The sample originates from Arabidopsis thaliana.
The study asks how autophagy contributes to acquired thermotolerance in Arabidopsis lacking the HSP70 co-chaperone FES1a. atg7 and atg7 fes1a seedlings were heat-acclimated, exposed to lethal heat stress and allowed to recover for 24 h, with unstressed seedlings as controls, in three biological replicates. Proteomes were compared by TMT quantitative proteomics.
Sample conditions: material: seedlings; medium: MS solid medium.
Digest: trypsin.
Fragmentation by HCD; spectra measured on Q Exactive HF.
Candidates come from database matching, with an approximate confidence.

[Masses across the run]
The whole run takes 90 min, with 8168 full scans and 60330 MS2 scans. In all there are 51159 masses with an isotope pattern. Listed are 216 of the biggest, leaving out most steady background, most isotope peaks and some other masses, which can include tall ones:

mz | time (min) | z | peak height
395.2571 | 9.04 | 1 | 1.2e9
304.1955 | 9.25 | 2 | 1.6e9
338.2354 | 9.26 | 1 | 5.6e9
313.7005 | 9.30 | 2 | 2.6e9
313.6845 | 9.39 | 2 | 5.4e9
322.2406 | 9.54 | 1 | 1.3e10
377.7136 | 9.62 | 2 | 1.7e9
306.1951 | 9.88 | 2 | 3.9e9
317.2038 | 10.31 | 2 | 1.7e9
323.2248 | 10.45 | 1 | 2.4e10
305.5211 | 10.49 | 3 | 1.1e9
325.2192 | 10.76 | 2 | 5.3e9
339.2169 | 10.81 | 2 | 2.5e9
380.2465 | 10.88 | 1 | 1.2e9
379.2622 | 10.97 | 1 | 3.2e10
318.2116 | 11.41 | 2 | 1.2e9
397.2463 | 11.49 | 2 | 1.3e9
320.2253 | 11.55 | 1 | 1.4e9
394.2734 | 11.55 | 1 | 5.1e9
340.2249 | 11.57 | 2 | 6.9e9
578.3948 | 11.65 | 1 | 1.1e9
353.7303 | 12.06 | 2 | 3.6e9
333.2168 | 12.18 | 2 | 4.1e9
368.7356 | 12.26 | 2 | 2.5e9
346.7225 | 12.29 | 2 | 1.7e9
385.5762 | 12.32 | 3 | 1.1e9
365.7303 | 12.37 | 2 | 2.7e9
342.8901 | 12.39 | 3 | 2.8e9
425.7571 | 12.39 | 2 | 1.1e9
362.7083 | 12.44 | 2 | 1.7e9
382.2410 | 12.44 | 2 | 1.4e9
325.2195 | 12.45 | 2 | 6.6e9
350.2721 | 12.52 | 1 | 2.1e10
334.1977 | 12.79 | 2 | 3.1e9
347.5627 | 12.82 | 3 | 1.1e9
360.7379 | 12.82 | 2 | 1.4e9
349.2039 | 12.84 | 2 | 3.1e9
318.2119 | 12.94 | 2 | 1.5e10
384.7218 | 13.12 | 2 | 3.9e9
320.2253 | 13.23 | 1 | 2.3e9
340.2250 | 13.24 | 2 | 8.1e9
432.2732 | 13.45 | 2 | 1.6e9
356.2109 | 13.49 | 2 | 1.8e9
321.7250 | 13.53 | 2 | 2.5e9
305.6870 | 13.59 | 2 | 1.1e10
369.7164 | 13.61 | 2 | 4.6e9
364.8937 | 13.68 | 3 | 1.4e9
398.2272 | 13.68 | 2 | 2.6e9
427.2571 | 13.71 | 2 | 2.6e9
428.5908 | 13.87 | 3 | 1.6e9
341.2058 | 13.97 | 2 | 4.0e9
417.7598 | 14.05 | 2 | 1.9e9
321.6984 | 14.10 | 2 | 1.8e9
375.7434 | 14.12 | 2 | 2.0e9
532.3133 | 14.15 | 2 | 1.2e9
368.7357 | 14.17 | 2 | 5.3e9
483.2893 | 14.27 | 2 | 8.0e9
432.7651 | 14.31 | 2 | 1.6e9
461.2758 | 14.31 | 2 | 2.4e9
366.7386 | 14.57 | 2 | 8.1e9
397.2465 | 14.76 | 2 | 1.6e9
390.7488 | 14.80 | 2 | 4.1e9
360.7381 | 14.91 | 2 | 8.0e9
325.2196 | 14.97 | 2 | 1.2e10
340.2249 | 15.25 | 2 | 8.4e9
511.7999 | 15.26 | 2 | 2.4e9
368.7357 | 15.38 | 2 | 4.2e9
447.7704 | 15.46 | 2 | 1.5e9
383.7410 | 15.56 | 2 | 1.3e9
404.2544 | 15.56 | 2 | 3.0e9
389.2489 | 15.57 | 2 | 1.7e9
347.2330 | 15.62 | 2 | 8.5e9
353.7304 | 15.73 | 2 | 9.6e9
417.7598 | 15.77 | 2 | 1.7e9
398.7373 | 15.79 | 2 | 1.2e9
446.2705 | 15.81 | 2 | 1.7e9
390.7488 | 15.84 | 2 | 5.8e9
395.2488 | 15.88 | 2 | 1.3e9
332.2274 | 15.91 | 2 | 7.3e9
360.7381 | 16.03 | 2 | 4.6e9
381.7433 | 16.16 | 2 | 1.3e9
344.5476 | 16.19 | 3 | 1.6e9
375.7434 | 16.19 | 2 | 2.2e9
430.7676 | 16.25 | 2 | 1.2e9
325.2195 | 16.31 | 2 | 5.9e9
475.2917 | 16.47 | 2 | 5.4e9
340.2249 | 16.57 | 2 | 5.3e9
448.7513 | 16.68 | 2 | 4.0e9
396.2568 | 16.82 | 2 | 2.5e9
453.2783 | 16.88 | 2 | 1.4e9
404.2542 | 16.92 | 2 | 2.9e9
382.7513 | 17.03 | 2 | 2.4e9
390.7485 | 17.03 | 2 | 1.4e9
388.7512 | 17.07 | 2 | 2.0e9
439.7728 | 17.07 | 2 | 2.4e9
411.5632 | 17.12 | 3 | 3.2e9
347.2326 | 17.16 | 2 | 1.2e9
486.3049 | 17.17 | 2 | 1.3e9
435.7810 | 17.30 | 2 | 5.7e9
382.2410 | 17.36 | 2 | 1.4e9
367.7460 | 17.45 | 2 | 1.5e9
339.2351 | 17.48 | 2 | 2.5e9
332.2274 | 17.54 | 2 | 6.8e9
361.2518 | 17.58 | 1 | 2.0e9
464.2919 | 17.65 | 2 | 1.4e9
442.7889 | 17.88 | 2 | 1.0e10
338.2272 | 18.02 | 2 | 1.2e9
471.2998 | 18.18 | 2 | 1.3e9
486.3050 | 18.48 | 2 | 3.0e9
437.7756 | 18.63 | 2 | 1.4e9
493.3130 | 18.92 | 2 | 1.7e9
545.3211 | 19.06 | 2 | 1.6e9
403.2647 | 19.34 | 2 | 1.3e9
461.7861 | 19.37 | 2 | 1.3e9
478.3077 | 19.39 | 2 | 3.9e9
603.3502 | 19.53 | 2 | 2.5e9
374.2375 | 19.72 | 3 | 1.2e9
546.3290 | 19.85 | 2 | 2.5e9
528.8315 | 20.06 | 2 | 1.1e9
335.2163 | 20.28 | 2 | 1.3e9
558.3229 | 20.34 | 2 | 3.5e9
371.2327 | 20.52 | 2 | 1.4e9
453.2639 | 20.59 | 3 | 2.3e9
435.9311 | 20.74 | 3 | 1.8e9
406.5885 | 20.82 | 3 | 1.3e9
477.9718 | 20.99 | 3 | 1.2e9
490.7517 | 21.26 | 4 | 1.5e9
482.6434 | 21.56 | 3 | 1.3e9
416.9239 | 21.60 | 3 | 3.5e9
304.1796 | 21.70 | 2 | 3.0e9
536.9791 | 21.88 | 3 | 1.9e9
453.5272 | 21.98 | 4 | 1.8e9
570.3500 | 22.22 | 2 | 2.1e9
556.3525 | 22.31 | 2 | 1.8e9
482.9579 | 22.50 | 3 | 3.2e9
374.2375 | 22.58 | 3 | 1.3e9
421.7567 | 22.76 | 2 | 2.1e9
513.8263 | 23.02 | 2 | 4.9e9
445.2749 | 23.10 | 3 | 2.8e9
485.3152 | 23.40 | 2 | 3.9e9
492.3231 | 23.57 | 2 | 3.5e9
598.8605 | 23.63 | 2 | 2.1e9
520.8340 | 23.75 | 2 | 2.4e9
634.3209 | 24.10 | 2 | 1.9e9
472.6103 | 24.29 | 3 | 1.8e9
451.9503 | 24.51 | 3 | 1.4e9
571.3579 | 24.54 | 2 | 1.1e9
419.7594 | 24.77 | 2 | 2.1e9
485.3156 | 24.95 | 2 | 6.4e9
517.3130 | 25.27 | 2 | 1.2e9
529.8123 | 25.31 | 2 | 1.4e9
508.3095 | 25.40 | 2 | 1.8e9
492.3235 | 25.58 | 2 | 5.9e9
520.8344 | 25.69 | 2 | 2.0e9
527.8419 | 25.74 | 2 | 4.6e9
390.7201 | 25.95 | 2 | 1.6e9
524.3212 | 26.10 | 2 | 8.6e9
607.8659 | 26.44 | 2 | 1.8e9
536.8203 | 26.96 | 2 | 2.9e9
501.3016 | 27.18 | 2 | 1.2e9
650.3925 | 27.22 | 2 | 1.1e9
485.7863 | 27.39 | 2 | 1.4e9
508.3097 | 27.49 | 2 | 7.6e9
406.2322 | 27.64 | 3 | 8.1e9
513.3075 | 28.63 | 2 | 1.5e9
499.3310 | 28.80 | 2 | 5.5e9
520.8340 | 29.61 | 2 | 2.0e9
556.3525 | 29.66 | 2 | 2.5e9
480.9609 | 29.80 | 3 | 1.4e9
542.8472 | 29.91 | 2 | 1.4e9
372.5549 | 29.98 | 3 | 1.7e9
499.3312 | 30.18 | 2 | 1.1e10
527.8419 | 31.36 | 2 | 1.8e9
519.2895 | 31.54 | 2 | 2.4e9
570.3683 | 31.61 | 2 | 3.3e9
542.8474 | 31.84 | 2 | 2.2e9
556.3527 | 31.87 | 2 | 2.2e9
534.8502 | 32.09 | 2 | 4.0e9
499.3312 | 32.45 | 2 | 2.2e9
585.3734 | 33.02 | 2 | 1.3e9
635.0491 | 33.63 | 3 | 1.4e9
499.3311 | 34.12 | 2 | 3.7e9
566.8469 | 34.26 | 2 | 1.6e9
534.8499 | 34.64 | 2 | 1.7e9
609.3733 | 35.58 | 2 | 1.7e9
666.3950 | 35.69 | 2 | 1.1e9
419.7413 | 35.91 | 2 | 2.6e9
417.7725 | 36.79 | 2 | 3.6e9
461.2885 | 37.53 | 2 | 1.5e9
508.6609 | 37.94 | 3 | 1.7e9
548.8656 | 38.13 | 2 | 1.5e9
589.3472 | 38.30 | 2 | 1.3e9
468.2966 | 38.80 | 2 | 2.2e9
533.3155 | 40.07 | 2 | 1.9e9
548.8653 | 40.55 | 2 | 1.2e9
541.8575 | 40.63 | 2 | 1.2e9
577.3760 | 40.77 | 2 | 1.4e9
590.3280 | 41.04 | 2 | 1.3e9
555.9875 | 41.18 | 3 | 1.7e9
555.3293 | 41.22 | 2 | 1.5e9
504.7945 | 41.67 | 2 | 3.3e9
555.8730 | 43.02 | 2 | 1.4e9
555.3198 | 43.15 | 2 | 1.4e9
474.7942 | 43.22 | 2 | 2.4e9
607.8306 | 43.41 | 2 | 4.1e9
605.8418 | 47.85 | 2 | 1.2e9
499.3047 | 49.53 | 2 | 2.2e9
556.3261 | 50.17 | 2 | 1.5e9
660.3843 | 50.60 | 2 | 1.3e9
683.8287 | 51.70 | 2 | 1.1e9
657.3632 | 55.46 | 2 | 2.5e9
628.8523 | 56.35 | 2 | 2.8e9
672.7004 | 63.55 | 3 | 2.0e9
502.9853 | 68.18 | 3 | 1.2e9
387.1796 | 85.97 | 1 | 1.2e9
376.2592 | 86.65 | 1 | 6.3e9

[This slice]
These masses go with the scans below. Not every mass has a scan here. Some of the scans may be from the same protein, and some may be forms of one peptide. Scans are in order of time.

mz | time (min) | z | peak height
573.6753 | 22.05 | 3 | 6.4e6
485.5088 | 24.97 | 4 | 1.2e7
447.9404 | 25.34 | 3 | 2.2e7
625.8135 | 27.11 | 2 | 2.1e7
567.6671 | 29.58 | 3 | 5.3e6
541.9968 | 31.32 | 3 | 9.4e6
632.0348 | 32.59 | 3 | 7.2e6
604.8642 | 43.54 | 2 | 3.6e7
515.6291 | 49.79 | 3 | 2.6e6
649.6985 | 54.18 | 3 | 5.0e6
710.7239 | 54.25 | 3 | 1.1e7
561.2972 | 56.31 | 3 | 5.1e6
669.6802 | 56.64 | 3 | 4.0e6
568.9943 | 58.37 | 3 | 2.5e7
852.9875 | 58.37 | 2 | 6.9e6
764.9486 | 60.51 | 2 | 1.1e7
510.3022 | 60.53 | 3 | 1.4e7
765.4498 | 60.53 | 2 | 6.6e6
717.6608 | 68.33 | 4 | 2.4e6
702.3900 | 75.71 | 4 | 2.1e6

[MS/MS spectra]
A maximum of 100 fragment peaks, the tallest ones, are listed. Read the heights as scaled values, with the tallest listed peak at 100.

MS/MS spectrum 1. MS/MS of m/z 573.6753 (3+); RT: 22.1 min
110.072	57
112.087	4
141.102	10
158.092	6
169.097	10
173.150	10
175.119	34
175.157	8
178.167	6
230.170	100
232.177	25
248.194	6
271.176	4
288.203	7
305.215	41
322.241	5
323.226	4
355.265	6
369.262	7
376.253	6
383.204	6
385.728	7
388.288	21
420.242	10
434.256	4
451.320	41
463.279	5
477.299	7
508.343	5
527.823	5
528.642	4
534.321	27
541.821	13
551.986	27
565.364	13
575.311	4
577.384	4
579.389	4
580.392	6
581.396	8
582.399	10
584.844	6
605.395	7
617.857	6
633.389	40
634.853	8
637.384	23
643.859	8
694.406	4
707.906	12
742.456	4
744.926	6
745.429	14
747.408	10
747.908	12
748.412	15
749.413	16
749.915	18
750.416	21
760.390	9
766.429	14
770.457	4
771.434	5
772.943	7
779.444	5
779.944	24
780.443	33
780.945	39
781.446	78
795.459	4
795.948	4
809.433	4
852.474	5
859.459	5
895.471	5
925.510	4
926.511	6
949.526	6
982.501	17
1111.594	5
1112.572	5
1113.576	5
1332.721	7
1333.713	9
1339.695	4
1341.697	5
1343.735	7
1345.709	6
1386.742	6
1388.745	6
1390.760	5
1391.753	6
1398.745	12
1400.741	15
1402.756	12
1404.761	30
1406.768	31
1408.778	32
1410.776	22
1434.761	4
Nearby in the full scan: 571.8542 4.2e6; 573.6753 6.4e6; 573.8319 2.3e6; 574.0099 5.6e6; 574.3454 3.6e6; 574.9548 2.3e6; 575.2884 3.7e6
What it could be:
- [+304.2071]-K[+304.2071]SEEGEK[+304.2071] [fair]
Source protein: Protein REDUCED CHLOROPLAST COVERAGE 1 (REC1, F4HS99), if the peptide is right
Assigned peaks:
ion	m/z
intact tag	305.215
b1++	369.262
y1+	451.320
b3++	477.299
b4++	541.821
b6++	634.853
y3+	637.384
y4-H2O+	748.412
y4+	766.429
y5+	895.471
y6+	982.501

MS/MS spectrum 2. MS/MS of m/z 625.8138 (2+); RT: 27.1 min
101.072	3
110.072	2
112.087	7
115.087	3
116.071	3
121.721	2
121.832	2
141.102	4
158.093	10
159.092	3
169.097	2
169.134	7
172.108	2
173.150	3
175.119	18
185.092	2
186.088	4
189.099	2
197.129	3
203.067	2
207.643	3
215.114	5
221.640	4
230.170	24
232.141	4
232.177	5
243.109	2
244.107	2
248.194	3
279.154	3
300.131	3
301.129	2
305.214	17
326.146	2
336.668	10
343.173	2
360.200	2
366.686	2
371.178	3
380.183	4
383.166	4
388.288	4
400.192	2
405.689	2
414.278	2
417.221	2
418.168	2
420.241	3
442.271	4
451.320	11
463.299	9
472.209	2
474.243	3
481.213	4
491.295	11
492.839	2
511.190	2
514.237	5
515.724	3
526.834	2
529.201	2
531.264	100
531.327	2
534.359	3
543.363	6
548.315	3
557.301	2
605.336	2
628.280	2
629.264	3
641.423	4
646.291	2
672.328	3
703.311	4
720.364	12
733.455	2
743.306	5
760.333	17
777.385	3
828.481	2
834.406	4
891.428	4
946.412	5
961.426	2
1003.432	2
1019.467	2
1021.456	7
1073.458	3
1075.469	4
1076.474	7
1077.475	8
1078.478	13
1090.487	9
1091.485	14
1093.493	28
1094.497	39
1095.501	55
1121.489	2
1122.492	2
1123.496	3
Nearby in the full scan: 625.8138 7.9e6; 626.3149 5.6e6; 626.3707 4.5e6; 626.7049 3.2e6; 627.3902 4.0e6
What it could be:
- [+304.2071]-WGGDGGGQGR [firm]
Source protein: Protein REDUCED CHLOROPLAST COVERAGE 1 (REC1, F4HS99)
Assigned peaks:
ion	m/z
imm Q	101.072
imm R-NH3	112.087
y1-NH3+	158.093
imm W	159.092
y1+	175.119
y2-NH3+	215.114
y2+	232.141
int GGQ	243.109
int GGGQ	300.131
intact tag	305.214
y3-NH3+	343.173
y3+	360.200
y4-NH3+	400.192
y4+	417.221
a1+	463.299
y5+	474.243
b1+	491.295
y6-NH3+	514.237
y6+	531.264
b2+	548.315
b3+	605.336
y7-H2O+	628.280
y7-NH3+	629.264
y7+	646.291
y8+	703.311
b4+	720.364
y9-NH3+	743.306
y9+	760.333
b5+	777.385
b6+	834.406
b7+	891.428

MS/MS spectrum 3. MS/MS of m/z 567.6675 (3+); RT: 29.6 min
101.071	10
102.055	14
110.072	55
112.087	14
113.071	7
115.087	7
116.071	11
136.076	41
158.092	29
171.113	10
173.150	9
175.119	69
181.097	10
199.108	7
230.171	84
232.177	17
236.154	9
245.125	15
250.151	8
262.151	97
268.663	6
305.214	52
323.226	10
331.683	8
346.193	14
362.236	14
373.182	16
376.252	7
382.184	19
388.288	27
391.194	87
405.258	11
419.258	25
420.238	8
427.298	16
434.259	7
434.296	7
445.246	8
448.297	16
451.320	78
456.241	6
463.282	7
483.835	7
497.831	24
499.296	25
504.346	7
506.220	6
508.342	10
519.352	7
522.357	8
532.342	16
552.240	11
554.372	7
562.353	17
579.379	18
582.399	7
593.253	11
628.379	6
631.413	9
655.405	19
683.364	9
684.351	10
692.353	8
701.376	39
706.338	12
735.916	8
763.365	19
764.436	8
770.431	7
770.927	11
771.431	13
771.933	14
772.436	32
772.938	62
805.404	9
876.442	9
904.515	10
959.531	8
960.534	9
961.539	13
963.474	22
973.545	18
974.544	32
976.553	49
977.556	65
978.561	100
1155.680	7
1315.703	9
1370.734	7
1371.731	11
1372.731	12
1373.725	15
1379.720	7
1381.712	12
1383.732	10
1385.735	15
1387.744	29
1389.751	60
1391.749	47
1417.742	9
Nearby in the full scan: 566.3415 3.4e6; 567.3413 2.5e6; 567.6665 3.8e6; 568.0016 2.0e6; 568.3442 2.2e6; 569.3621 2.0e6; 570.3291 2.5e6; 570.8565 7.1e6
What it could be:
- [+304.2071]-K[+304.2071]SAVISDESR via the M+1 peak [firm]
Source protein: ATP-dependent zinc metalloprotease FTSH 4, mitochondrial (FTSH4, O80983)
Assigned peaks:
ion	m/z
imm E	102.055
imm R-NH3	112.087
y1-NH3+	158.092
y1+	175.119
y2-NH3+	245.125
y2+	262.151
intact tag	305.214
y3-H2O+	373.182
y3+	391.194
b3++	448.297
b4++	497.831
y4+	506.220
b5++	554.372
y5+	593.253
b7++	655.405
y6+	706.338
y7+	805.404
y8+	876.442
y9+	963.474

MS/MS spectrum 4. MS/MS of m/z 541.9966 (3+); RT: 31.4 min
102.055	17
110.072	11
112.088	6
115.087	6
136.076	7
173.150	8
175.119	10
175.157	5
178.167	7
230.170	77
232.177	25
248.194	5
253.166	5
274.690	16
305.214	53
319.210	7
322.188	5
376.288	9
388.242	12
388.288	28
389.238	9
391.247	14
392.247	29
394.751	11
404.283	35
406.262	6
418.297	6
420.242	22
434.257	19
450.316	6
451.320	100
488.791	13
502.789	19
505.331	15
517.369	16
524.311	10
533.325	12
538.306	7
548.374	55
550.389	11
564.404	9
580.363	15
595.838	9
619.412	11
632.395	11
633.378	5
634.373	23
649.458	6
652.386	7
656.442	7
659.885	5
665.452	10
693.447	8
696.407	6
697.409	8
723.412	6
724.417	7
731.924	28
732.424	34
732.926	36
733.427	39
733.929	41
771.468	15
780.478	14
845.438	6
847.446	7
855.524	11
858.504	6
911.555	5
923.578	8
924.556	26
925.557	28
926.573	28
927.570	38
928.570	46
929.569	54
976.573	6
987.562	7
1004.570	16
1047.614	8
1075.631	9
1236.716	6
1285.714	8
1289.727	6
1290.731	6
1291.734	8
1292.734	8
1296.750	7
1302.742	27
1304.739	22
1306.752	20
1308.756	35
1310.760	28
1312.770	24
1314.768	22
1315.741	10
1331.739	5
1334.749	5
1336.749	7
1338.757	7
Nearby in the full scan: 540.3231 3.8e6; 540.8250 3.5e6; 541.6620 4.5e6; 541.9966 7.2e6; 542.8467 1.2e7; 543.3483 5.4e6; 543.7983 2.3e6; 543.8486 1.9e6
What it could be:
- [+304.2071]-VIRDSEAPK[+304.2071] via the M+1 peak [firm]
Source protein: Protein REDUCED CHLOROPLAST COVERAGE 1 (REC1, F4HS99)
Assigned peaks:
ion	m/z
imm E	102.055
imm R-NH3	112.088
y2++	274.690
intact tag	305.214
a1+	376.288
b4++	394.751
b1+	404.283
y1+	451.320
b6++	502.789
b2+	517.369
b7++	538.306
y2+	548.374
y3+	619.412
b3-NH3+	656.442
b4-NH3+	771.468
b5-NH3+	858.504
a6+	976.573
b6+	1004.570

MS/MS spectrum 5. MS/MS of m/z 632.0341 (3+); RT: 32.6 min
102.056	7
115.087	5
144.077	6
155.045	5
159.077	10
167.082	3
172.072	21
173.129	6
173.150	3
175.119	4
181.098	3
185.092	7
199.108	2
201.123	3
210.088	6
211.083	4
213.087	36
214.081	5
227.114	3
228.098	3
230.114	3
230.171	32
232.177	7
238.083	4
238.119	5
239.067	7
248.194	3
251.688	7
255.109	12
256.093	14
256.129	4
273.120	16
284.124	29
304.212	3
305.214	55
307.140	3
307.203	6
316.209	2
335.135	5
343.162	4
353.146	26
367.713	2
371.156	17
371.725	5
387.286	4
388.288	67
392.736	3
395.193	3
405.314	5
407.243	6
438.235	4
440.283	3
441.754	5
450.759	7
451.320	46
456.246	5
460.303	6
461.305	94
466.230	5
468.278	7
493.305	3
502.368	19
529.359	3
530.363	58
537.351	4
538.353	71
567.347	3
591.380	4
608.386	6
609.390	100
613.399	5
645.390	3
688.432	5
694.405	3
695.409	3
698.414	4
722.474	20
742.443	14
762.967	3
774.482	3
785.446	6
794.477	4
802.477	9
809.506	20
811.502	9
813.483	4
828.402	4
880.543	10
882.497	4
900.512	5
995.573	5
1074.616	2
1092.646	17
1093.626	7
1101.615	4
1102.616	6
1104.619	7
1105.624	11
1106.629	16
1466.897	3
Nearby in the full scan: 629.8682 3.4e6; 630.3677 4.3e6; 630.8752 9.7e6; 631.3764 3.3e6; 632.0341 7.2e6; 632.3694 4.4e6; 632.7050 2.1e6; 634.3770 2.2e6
What it could be:
- NGTPK[+304.2071]PDASIASK[+304.2071] [firm]
Source protein: Protein REDUCED CHLOROPLAST COVERAGE 1 (REC1, F4HS99)
Assigned peaks:
ion	m/z
a2+	144.077
b2-NH3+	155.045
b2+	172.072
int GTP-H2O	238.119
b3-H2O+	255.109
b3-NH3+	256.093
int GTP	256.129
b3+	273.120
int PDA	284.124
intact tag	305.214
b4-NH3+	353.146
int PDAS	371.156
b5-H2O++	392.736
b6-NH3++	441.754
y1+	451.320
y2+	538.353
y3-H2O+	591.380
y3+	609.390
int K[+304.2071]PD	645.390
int GTPK[+304.2071]	688.432
y4+	722.474
int PK[+304.2071]PD	742.443
y9++	762.967
a5+	774.482
b5-NH3+	785.446
b5+	802.477
y5+	809.506
int PK[+304.2071]PDA	813.483
y6+	880.543
b6-NH3+	882.497
int PK[+304.2071]PDAS	900.512
y7+	995.573
y8-H2O+	1074.616

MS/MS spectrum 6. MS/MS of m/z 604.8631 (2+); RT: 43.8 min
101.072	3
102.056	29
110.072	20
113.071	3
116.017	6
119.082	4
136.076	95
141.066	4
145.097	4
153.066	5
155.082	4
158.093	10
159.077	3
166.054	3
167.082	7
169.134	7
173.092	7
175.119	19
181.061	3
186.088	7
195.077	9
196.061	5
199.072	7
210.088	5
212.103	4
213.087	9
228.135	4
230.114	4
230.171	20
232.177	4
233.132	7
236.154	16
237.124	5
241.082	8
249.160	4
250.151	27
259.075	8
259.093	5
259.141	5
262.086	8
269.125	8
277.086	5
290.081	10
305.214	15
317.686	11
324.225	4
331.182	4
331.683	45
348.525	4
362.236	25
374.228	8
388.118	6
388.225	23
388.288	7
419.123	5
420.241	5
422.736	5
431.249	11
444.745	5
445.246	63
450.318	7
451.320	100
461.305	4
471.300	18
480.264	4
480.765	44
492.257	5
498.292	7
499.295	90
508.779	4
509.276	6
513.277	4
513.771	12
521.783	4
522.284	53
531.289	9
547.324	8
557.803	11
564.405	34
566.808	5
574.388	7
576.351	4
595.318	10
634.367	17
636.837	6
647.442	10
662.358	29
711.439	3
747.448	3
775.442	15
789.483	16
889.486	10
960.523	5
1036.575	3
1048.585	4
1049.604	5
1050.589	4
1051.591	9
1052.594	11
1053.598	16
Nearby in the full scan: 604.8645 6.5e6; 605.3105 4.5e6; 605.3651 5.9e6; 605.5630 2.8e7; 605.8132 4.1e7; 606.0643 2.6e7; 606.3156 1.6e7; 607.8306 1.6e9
What it could be:
- [+304.2071]-DLTVTVTR [fair]
Source protein: Protein REDUCED CHLOROPLAST COVERAGE 1 (REC1, F4HS99), if the peptide is right
Assigned peaks:
ion	m/z
y1-NH3+	158.093
y1+	175.119
y2-NH3+	259.141
intact tag	305.214
b1+	420.241
b3+	634.367
y7+	789.483
Likely co-fragmented peptide: [+304.2071]-GHYLNATAGTC[+57.0215]EEM[+15.9949]IK[+304.2071], 4+, precursor 605.56. Ions: y1+ 451.320, b2+ 499.295, y2+ 564.405, b3+ 662.358, y3+ 711.439, b4+ 775.442, b5+ 889.486, b6+ 960.523

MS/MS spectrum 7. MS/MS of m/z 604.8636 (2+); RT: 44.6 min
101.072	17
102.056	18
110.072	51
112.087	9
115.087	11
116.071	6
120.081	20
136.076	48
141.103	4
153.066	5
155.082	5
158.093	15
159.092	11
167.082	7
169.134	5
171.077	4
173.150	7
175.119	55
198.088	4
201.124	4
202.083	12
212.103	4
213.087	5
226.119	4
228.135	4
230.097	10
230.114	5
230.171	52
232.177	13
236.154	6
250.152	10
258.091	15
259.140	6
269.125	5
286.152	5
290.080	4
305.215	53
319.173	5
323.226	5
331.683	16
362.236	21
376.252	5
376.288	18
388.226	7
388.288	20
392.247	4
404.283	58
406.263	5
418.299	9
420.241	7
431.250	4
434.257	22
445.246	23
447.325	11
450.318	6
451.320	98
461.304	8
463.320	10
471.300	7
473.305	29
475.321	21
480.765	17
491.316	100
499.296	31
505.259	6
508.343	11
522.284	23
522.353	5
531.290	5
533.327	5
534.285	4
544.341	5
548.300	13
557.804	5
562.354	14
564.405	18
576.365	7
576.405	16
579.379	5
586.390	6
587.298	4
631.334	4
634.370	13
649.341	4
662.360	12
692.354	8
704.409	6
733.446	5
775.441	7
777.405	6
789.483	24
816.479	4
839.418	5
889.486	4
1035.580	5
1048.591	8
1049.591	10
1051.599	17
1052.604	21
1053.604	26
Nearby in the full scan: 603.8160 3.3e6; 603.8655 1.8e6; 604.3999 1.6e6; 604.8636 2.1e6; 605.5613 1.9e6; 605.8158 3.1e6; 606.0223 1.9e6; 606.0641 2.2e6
What it could be:
- [+304.2071]-DLTVTVTR [good]
Source protein: Protein REDUCED CHLOROPLAST COVERAGE 1 (REC1, F4HS99)
Assigned peaks:
ion	m/z
imm R-NH3	112.087
y1-NH3+	158.093
y1+	175.119
y2-NH3+	259.140
intact tag	305.215
a1+	392.247
b1+	420.241
b2+	533.327
b3+	634.370
b4+	733.446
y7+	789.483
b5-H2O+	816.479

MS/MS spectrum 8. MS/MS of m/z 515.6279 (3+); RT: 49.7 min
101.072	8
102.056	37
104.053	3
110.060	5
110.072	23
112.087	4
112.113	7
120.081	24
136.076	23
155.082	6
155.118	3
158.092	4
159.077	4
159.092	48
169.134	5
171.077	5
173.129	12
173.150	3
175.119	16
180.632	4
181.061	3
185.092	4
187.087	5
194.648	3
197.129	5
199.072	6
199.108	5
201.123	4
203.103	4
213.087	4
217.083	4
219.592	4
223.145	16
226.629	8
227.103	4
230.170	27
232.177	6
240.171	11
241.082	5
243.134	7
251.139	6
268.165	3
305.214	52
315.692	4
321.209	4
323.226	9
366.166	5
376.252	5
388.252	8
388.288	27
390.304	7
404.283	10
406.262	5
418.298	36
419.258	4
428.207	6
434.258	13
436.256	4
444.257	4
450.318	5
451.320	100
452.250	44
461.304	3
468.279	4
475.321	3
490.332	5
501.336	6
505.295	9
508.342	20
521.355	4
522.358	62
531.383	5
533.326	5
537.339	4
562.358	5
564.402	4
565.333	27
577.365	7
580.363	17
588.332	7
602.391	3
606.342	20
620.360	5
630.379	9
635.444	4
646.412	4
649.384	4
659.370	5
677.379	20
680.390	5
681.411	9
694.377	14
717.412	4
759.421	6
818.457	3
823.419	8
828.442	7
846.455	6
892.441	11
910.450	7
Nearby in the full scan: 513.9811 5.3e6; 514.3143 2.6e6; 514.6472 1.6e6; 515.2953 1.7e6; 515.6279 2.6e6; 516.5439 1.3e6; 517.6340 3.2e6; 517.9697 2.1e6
What it could be:
- [+304.2071]-M[+15.9949]LEESIAK[+304.2071] [good]
Source protein: Protein REDUCED CHLOROPLAST COVERAGE 1 (REC1, F4HS99)
Assigned peaks:
ion	m/z
imm E	102.056
imm M	104.053
intact tag	305.214
y1+	451.320
b1+	452.250
b2-CH4SO+	501.336
y2+	522.358
a2+	537.339
b2+	565.333
b3-CH4SO+	630.379
y3+	635.444
b3+	694.377
b4-CH4SO+	759.421
b4+	823.419
b5-CH4SO+	846.455
b5-H2O+	892.441
b5+	910.450

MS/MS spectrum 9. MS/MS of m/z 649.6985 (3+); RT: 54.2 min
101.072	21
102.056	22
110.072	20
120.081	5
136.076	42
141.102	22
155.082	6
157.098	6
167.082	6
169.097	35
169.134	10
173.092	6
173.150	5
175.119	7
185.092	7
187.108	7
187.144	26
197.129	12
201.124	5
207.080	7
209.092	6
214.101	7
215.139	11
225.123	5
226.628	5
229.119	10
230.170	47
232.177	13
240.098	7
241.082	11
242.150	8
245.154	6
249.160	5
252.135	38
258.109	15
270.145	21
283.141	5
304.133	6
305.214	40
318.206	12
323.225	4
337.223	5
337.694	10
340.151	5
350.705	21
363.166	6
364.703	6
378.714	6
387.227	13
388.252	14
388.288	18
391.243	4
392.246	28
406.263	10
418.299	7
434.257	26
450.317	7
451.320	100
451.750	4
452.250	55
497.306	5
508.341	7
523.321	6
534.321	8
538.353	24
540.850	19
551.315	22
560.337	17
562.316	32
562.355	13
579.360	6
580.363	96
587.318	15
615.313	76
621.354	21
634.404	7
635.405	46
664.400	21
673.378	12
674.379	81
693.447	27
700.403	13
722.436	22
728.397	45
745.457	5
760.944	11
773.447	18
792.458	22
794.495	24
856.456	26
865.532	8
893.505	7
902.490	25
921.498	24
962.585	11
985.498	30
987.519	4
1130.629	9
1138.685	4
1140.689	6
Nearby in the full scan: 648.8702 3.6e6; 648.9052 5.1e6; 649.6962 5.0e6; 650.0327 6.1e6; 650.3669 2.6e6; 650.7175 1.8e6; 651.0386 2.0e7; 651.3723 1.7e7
What it could be:
- [+304.2071]-M[+15.9949]YIQEPATIEK[+304.2071] [firm]
Source protein: Copia-like retroelement pol polyprotein (At4g26210, Q9STR3)
Assigned peaks:
ion	m/z
imm Q	101.072
imm E	102.056
imm Y	136.076
int PAT-H2O	252.135
int PAT	270.145
intact tag	305.214
y1+	451.320
b1+	452.250
b2-CH4SO+	551.315
y2-H2O+	562.355
y2+	580.363
a2+	587.318
b2+	615.313
b3-CH4SO+	664.400
y3+	693.447
a3+	700.403
b3+	728.397
b4-CH4SO+	792.458
y4+	794.495
b4+	856.456
y5+	865.532
b5-CH4SO+	921.498
y6+	962.585
b5+	985.498

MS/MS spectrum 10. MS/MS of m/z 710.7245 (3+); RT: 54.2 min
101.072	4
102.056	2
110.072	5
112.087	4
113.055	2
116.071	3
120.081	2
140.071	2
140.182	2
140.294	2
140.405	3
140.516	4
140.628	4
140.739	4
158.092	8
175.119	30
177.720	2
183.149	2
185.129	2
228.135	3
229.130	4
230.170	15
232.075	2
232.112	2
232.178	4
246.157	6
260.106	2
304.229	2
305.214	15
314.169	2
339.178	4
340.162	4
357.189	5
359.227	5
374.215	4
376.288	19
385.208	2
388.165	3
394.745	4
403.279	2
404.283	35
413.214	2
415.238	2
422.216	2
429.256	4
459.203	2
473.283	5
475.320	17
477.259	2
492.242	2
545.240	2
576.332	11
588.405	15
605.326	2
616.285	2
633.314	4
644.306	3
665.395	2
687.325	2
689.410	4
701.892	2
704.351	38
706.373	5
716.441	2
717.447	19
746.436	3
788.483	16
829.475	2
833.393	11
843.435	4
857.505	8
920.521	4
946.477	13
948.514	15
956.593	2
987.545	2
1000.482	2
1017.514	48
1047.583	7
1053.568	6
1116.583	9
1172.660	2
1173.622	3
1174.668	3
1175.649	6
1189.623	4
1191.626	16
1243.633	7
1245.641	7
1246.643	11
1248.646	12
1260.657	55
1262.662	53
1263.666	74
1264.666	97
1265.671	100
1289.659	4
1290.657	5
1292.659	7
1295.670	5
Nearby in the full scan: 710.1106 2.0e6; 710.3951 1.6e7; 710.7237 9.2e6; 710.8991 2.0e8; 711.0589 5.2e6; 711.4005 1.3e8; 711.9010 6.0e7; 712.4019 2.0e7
What it could be:
- [+304.2071]-DGVLGTASAPIHTISTER via the M+1 peak [firm]
Source protein: ATP-dependent zinc metalloprotease FTSH 4, mitochondrial (FTSH4, O80983)
Assigned peaks:
ion	m/z
imm E	102.056
imm H	110.072
imm R-NH3	112.087
y1-NH3+	158.092
y1+	175.119
intact tag	305.214
y7-H2O++	413.214
y7++	422.216
b2+	477.259
y4+	492.242
b3+	576.332
y5+	605.326
b4+	689.410
y6+	706.373
b5+	746.436
b6-H2O+	829.475
y7+	843.435
b8-H2O+	987.545
y9+	1053.568
y12-H2O+	1264.666
y12-H2O+ isotope	1265.671

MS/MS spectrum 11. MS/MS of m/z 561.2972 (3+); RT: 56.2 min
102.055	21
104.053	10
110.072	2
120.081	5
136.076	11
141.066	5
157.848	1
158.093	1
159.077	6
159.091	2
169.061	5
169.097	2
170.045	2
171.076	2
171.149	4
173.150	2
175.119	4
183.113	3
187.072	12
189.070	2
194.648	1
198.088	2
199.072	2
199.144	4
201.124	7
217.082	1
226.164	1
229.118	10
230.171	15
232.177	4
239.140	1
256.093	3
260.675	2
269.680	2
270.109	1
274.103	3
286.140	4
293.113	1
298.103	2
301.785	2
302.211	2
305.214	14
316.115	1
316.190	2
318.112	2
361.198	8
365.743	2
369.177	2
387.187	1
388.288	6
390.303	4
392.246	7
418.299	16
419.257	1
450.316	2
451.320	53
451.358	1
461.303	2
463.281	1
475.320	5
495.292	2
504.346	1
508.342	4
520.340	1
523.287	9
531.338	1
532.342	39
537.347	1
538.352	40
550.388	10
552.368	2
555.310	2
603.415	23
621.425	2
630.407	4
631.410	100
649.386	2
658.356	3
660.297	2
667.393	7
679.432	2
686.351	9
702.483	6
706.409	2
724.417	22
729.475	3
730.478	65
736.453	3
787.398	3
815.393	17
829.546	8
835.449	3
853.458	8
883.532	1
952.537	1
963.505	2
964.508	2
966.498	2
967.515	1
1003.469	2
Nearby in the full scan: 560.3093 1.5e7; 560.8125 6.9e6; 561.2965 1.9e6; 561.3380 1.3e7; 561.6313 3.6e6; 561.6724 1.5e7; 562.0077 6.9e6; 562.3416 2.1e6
What it could be:
- [+304.2071]-SMYEMGEVK[+304.2071] [good]
Source protein: Probable NAD(P)H dehydrogenase (quinone) FQR1-like 3 (At5g58800, Q9LUX9)
Assigned peaks:
ion	m/z
imm E	102.055
imm M	104.053
imm Y	136.076
y1++	226.164
intact tag	305.214
b1+	392.246
y1+	451.320
a2+	495.292
b2+	523.287
y2+	550.388
a3+	658.356
y3+	679.432
b3+	686.351
y4+	736.453
a4+	787.398
b4+	815.393
Likely co-fragmented peptide: [+304.2071]-LGGVVVEGESK[+304.2071], 3+, precursor 561.34. Ions: b2+ 475.320, b3+ 532.342, y2+ 538.352, b4+ 631.410, y3+ 667.393, y4+ 724.417, b5+ 730.478, b6+ 829.546, y5+ 853.458

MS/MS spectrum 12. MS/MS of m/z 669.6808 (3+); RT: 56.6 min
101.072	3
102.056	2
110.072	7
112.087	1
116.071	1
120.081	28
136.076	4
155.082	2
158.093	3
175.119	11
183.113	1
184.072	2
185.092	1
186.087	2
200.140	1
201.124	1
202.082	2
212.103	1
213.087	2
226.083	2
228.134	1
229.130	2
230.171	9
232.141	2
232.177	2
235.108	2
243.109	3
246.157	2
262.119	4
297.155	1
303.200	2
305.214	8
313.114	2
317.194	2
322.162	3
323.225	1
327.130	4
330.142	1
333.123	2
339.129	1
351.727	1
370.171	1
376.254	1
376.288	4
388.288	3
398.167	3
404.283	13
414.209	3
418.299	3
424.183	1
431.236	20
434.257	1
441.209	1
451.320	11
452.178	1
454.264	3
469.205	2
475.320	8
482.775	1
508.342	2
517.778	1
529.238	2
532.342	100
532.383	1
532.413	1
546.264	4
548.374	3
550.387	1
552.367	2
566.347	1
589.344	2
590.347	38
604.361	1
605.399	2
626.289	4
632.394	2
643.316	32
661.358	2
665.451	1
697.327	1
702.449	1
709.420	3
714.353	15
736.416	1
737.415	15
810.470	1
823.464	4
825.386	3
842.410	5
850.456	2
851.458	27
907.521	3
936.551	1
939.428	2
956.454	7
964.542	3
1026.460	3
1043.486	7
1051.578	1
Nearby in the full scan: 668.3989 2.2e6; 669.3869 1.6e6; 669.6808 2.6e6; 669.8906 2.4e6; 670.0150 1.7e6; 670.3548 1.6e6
What it could be:
- [+304.2071]-VADFNLSNQAPDNAAR [firm]
Source protein: PTI1-like tyrosine-protein kinase 2 (PTI12, O49339)
Assigned peaks:
ion	m/z
imm Q	101.072
imm R-NH3	112.087
imm F	120.081
y1-NH3+	158.093
y1+	175.119
int LS-H2O	183.113
int SN-H2O	184.072
int PD-CO	185.092
int NA	186.087
int NL-CO	200.140
int LS	201.124
int SN	202.082
int PD	213.087
int NL	228.134
y2-NH3+	229.130
int NQ	243.109
y2+	246.157
int FN	262.119
int QAP	297.155
intact tag	305.214
y3+	317.194
y6++	322.162
int PDN	327.130
int SNQ	330.142
a1+	376.288
int APDN	398.167
b1+	404.283
y4-NH3+	414.209
y4+	431.236
int PDNAA	469.205
b2+	475.320
y5-NH3+	529.238
y5+	546.264
b3+	590.347
y6-NH3+	626.289
y6+	643.316
y7-NH3+	697.327
a4+	709.420
y7+	714.353
b4+	737.415
a5+	823.464
y8-NH3+	825.386
y8+	842.410
b5+	851.458
a6+	936.551
y9-NH3+	939.428
y9+	956.454
b6+	964.542
y10-NH3+	1026.460
y10+	1043.486
b7+	1051.578

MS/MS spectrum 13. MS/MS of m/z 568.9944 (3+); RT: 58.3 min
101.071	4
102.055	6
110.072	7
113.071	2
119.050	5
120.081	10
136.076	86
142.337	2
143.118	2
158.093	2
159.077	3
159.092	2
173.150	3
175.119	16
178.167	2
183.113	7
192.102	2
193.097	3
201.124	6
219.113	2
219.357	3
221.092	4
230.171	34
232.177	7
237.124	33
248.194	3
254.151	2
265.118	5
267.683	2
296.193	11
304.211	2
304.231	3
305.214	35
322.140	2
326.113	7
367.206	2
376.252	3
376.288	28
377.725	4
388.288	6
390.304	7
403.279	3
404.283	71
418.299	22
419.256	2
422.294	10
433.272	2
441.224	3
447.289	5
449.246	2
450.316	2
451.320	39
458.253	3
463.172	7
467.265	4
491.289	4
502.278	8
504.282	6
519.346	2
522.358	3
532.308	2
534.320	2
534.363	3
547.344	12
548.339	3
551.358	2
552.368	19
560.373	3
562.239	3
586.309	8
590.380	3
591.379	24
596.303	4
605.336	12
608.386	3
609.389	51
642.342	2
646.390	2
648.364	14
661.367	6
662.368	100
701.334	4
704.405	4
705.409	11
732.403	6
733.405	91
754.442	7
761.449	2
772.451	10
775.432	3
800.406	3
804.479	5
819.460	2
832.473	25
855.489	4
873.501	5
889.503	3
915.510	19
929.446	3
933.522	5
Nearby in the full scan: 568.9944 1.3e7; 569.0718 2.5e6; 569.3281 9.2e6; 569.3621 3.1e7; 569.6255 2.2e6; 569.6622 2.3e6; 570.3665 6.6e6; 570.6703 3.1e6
What it could be:
- [+304.2071]-LEDAVTYGTK[+304.2071] [firm]
Source protein: Protein REDUCED CHLOROPLAST COVERAGE 1 (REC1, F4HS99)
Assigned peaks:
ion	m/z
imm E	102.055
imm Y	136.076
int GT	159.077
int VT-H2O	183.113
int YG-CO	193.097
int VT	201.124
int YG	221.092
int TY-CO	237.124
int TY	265.118
y2-H2O++	267.683
y3-H2O++	296.193
intact tag	305.214
int TYG	322.140
y4-H2O++	377.725
a1+	390.304
b1+	418.299
y1+	451.320
a2+	519.346
y2-H2O+	534.363
b2+	547.344
y2+	552.368
y3-H2O+	591.379
y3+	609.389
b3+	662.368
a4+	705.409
b4+	733.405
y4-H2O+	754.442
y4+	772.451
a5+	804.479
b5+	832.473
y5-H2O+	855.489
y5+	873.501
b6-H2O+	915.510
b6+	933.522

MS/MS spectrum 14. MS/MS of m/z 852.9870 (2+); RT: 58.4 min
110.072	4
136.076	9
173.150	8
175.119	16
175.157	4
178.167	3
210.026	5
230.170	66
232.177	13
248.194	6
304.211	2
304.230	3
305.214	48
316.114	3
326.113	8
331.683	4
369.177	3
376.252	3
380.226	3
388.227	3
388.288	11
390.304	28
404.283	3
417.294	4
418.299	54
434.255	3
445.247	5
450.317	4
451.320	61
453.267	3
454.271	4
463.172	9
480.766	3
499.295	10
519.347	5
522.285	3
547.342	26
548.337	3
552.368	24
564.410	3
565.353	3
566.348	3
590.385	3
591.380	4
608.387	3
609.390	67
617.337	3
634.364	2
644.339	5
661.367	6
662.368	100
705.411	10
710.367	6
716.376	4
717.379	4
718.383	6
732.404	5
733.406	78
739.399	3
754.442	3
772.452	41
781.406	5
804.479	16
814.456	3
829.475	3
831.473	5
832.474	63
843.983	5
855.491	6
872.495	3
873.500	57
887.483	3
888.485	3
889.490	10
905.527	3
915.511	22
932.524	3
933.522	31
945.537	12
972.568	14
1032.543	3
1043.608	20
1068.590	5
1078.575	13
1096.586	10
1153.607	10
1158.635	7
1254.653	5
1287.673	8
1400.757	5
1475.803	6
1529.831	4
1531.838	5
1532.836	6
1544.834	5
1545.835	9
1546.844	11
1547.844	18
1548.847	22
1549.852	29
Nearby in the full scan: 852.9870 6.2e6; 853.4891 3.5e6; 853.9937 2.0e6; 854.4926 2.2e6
The same neutral mass as scan 13, in a different charge state and at about the same time. The peaks in common include that scan's b4+, b5+, b6+, y1+, y2+, y3+, y4+ and y5+.
What it could be:
- [+304.2071]-LEDAVTYGTK[+304.2071] [firm]
Source protein: Protein REDUCED CHLOROPLAST COVERAGE 1 (REC1, F4HS99)
Assigned peaks:
ion	m/z
imm Y	136.076
intact tag	305.214
int EDA	316.114
a1+	390.304
b1+	418.299
y1+	451.320
a2+	519.347
b2+	547.342
y2+	552.368
y3-H2O+	591.380
y3+	609.390
y9++	644.339
b3+	662.368
a4+	705.411
b4+	733.406
y4-H2O+	754.442
y4+	772.452
a5+	804.479
b5-H2O+	814.456
b5+	832.474
parent-H2O++	843.983
y5-H2O+	855.491
y5+	873.500
a6+	905.527
b6-H2O+	915.511
b6+	933.522
y6+	972.568
y7+	1043.608
a7+	1068.590
b7-H2O+	1078.575
b7+	1096.586
b8+	1153.607
y8+	1158.635
b9+	1254.653
y9+	1287.673

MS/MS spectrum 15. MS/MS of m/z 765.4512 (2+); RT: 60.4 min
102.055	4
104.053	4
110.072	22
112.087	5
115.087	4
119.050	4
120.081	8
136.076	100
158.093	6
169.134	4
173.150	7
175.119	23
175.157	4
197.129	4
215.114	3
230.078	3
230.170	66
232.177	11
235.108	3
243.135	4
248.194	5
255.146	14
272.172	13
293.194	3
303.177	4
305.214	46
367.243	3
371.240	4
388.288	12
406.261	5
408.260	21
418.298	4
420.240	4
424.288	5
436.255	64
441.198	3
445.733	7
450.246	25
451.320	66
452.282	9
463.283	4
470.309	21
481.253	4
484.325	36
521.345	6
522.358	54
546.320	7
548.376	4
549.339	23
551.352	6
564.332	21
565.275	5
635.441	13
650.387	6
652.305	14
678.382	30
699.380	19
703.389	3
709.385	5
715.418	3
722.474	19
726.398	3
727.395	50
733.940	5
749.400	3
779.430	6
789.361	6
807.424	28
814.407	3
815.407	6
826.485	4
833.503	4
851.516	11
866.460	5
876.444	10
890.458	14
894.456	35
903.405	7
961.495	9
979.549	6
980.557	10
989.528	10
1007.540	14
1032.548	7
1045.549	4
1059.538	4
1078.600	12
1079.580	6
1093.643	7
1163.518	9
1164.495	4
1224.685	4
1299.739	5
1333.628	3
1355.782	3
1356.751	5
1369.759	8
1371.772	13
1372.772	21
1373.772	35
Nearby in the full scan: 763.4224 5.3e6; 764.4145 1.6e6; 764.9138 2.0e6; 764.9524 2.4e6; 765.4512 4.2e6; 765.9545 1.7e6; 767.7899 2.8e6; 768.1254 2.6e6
What it could be:
- [+304.2071]-MLEESIAK[+304.2071] via the M+1 peak [firm]
Source protein: Protein REDUCED CHLOROPLAST COVERAGE 1 (REC1, F4HS99)
Assigned peaks:
ion	m/z
imm E	102.055
imm M	104.053
intact tag	305.214
a1+	408.260
b1+	436.255
y1+	451.320
a2+	521.345
y2+	522.358
b2+	549.339
y3+	635.441
a3+	650.387
b3+	678.382
y4+	722.474
a4+	779.430
b4+	807.424
y5-H2O+	833.503
y5+	851.516
a5+	866.460
b5-H2O+	876.444
b5+	894.456
a6+	979.549
y6+	980.557
b6-H2O+	989.528
b6+	1007.540
y7+	1093.643

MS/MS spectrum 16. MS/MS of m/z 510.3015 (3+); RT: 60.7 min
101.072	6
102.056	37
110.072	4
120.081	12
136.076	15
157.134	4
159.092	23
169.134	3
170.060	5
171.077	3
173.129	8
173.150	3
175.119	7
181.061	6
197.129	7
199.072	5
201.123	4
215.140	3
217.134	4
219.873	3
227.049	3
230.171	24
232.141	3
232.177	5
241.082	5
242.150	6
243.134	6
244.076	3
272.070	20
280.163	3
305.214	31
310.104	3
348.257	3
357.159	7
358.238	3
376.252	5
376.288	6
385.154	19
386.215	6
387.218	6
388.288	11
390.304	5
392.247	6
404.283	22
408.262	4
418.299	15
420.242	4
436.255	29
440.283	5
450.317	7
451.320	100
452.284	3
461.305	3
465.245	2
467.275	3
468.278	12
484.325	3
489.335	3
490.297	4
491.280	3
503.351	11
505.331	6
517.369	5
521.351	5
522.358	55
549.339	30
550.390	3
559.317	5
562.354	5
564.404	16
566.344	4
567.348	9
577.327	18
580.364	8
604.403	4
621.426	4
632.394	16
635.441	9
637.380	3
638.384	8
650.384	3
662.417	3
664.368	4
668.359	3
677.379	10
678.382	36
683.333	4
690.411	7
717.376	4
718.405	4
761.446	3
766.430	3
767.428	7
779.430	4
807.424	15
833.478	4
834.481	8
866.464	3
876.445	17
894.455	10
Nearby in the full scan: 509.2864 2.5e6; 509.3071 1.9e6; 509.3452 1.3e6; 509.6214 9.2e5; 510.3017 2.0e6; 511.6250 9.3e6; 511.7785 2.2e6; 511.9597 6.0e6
Relative to scan 8, this peptide measures about 15.98 Da lighter. The peaks in common include that scan's y1+, y2+ and y3+. Moved by the same mass: that scan's b3+ to 678.382, b4+ to 807.424, b5+ to 894.455.
What it could be:
- [+304.2071]-MLEESIAK[+304.2071] [firm]
Source protein: Protein REDUCED CHLOROPLAST COVERAGE 1 (REC1, F4HS99)
Assigned peaks:
ion	m/z
imm E	102.056
intact tag	305.214
a1+	408.262
b1+	436.255
y1+	451.320
y2-NH3+	505.331
y2+	522.358
b2+	549.339
y3+	635.441
a3+	650.384
b3+	678.382
a4+	779.430
b4+	807.424
a5+	866.464
b5-H2O+	876.445
b5+	894.455

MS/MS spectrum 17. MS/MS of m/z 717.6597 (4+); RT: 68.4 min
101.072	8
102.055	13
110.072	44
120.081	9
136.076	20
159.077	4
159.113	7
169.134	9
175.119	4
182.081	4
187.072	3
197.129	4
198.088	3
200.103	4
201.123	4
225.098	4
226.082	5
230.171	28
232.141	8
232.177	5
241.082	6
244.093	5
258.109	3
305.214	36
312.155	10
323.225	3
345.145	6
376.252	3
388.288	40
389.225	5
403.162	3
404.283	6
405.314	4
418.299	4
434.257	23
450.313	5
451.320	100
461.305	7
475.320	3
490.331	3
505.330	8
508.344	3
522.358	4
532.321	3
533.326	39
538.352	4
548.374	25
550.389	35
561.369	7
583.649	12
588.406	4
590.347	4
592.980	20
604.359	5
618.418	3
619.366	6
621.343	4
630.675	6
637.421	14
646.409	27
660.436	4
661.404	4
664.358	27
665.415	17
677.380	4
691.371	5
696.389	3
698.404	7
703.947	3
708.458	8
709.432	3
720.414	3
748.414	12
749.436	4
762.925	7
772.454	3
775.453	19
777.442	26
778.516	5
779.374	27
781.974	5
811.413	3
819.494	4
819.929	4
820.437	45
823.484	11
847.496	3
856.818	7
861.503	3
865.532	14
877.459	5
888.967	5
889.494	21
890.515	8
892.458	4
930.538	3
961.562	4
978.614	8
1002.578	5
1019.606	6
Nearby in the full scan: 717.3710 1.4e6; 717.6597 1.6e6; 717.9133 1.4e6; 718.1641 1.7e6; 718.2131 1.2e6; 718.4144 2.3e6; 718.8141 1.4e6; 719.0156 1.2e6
What it could be:
- [+304.2071]-ETEDIAK[+304.2071]EDHLLSIDVK[+304.2071] [firm]
Source protein: Protein REDUCED CHLOROPLAST COVERAGE 1 (REC1, F4HS99)
Assigned peaks:
ion	m/z
imm E	102.055
imm H	110.072
intact tag	305.214
b1+	434.257
y1+	451.320
y2+	550.389
b10+++	592.980
b11+++	630.675
y3+	665.415
int K[+304.2071]ED	677.380
b7++	698.404
int AK[+304.2071]ED	748.414
b8++	762.925
b4+	779.374
b9++	820.437
y5+	865.532
b10++	888.967
b5+	892.458
y6+	978.614
Likely co-fragmented peptide: [+304.2071]-EVIENLK[+304.2071]QEEEGK[+304.2071]EPVDASVK[+304.2071], 5+, precursor 718.21. Ions: b2+ 533.326, y3+ 637.421, b3+ 646.409, y4+ 708.458, b4+ 775.453, y5+ 823.484, b5+ 889.494, b6+ 1002.578, y7+ 1019.606

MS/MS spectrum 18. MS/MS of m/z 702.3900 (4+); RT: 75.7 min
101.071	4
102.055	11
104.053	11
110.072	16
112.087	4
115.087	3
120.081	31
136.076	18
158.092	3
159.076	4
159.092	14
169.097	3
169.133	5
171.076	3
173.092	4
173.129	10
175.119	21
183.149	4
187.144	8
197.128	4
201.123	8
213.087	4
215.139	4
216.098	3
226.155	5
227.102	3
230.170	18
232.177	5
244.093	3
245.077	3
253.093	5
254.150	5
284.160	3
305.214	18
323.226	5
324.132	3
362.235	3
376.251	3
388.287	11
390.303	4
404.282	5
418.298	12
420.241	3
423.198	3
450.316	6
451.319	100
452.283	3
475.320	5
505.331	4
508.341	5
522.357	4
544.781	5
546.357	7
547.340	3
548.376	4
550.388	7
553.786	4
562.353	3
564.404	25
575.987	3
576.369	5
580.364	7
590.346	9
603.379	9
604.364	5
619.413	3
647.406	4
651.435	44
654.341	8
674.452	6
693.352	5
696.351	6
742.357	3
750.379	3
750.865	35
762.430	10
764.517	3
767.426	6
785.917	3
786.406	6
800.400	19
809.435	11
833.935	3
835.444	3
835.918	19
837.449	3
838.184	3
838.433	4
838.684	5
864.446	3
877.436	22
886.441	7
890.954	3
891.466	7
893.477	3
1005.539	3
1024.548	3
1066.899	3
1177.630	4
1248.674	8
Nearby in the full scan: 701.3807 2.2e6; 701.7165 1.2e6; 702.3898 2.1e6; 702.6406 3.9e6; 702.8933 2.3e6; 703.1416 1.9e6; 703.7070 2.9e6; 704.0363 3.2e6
What it could be:
- [+304.2071]-GLTADENTAAHDVATLGTISLK[+304.2071] [firm]
Source protein: Protein REDUCED CHLOROPLAST COVERAGE 1 (REC1, F4HS99)
Assigned peaks:
ion	m/z
imm E	102.055
imm H	110.072
int GT	159.076
int TA	173.092
int IS-CO	173.129
int LT-CO	187.144
int LT-H2O	197.128
int IS	201.123
int LT	215.139
int NT	216.098
int EN	244.093
int DE	245.077
int HD	253.093
intact tag	305.214
int AHD	324.132
b1+	362.235
int AHDV	423.198
y1+	451.319
b2+	475.320
a3+	548.376
y2+	564.404
b3+	576.369
a4+	619.413
b4+	647.406
y3+	651.435
b11++	693.352
b12-NH3++	742.357
b12++	750.865
b5+	762.430
y4+	764.517
b13++	800.400
b14++	835.918
b15-H2O++	877.436
b15++	886.441
b6+	891.466

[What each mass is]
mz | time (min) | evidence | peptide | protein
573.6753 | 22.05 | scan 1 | [+304.2071]-K[+304.2071]SEEGEK[+304.2071] (uncertain) | REC1, if the peptide is right
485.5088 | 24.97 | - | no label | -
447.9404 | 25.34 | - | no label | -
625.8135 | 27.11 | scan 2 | [+304.2071]-WGGDGGGQGR | REC1
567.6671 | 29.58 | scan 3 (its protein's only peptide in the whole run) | [+304.2071]-K[+304.2071]SAVISDESR via the M+1 peak | FTSH4 (rests on one peptide)
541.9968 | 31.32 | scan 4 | [+304.2071]-VIRDSEAPK[+304.2071] via the M+1 peak | REC1
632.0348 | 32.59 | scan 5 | NGTPK[+304.2071]PDASIASK[+304.2071] | REC1
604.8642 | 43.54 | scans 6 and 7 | [+304.2071]-DLTVTVTR | REC1
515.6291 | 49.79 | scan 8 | [+304.2071]-M[+15.9949]LEESIAK[+304.2071] | REC1
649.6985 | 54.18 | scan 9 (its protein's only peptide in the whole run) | [+304.2071]-M[+15.9949]YIQEPATIEK[+304.2071] | Copia-like retroelement pol polyprotein (Q9STR3) (rests on one peptide)
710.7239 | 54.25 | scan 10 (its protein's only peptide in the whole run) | [+304.2071]-DGVLGTASAPIHTISTER via the M+1 peak | FTSH4 (rests on one peptide)
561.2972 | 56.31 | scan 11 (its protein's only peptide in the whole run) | [+304.2071]-SMYEMGEVK[+304.2071] | At5g58800 (rests on one peptide)
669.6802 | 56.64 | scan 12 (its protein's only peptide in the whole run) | [+304.2071]-VADFNLSNQAPDNAAR | PTI12 (rests on one peptide)
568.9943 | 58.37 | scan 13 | [+304.2071]-LEDAVTYGTK[+304.2071] | REC1
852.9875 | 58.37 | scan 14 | [+304.2071]-LEDAVTYGTK[+304.2071] | REC1
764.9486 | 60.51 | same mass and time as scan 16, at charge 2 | [+304.2071]-MLEESIAK[+304.2071] | REC1
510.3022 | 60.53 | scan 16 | [+304.2071]-MLEESIAK[+304.2071] | REC1
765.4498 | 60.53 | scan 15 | [+304.2071]-MLEESIAK[+304.2071] via the M+1 peak | REC1
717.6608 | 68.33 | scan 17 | [+304.2071]-ETEDIAK[+304.2071]EDHLLSIDVK[+304.2071] | REC1
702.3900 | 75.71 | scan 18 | [+304.2071]-GLTADENTAAHDVATLGTISLK[+304.2071] | REC1

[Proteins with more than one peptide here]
- Scans 2, 4, 5, 7, 8, 13, 14, 15, 16, 17 and 18: 8 peptides of Protein REDUCED CHLOROPLAST COVERAGE 1 (REC1, F4HS99). These scans cover residues 200-216, 308-317, 394-401, 435-456, 531-538, 896-905, 1112-1124 and 1786-1794 of its 1797 residues. Scans 1 and 6 may belong here too.
- Scans 3 and 10: 2 peptides of ATP-dependent zinc metalloprotease FTSH 4, mitochondrial (FTSH4, O80983). These scans cover residues 156-173 and 471-480 of its 717 residues.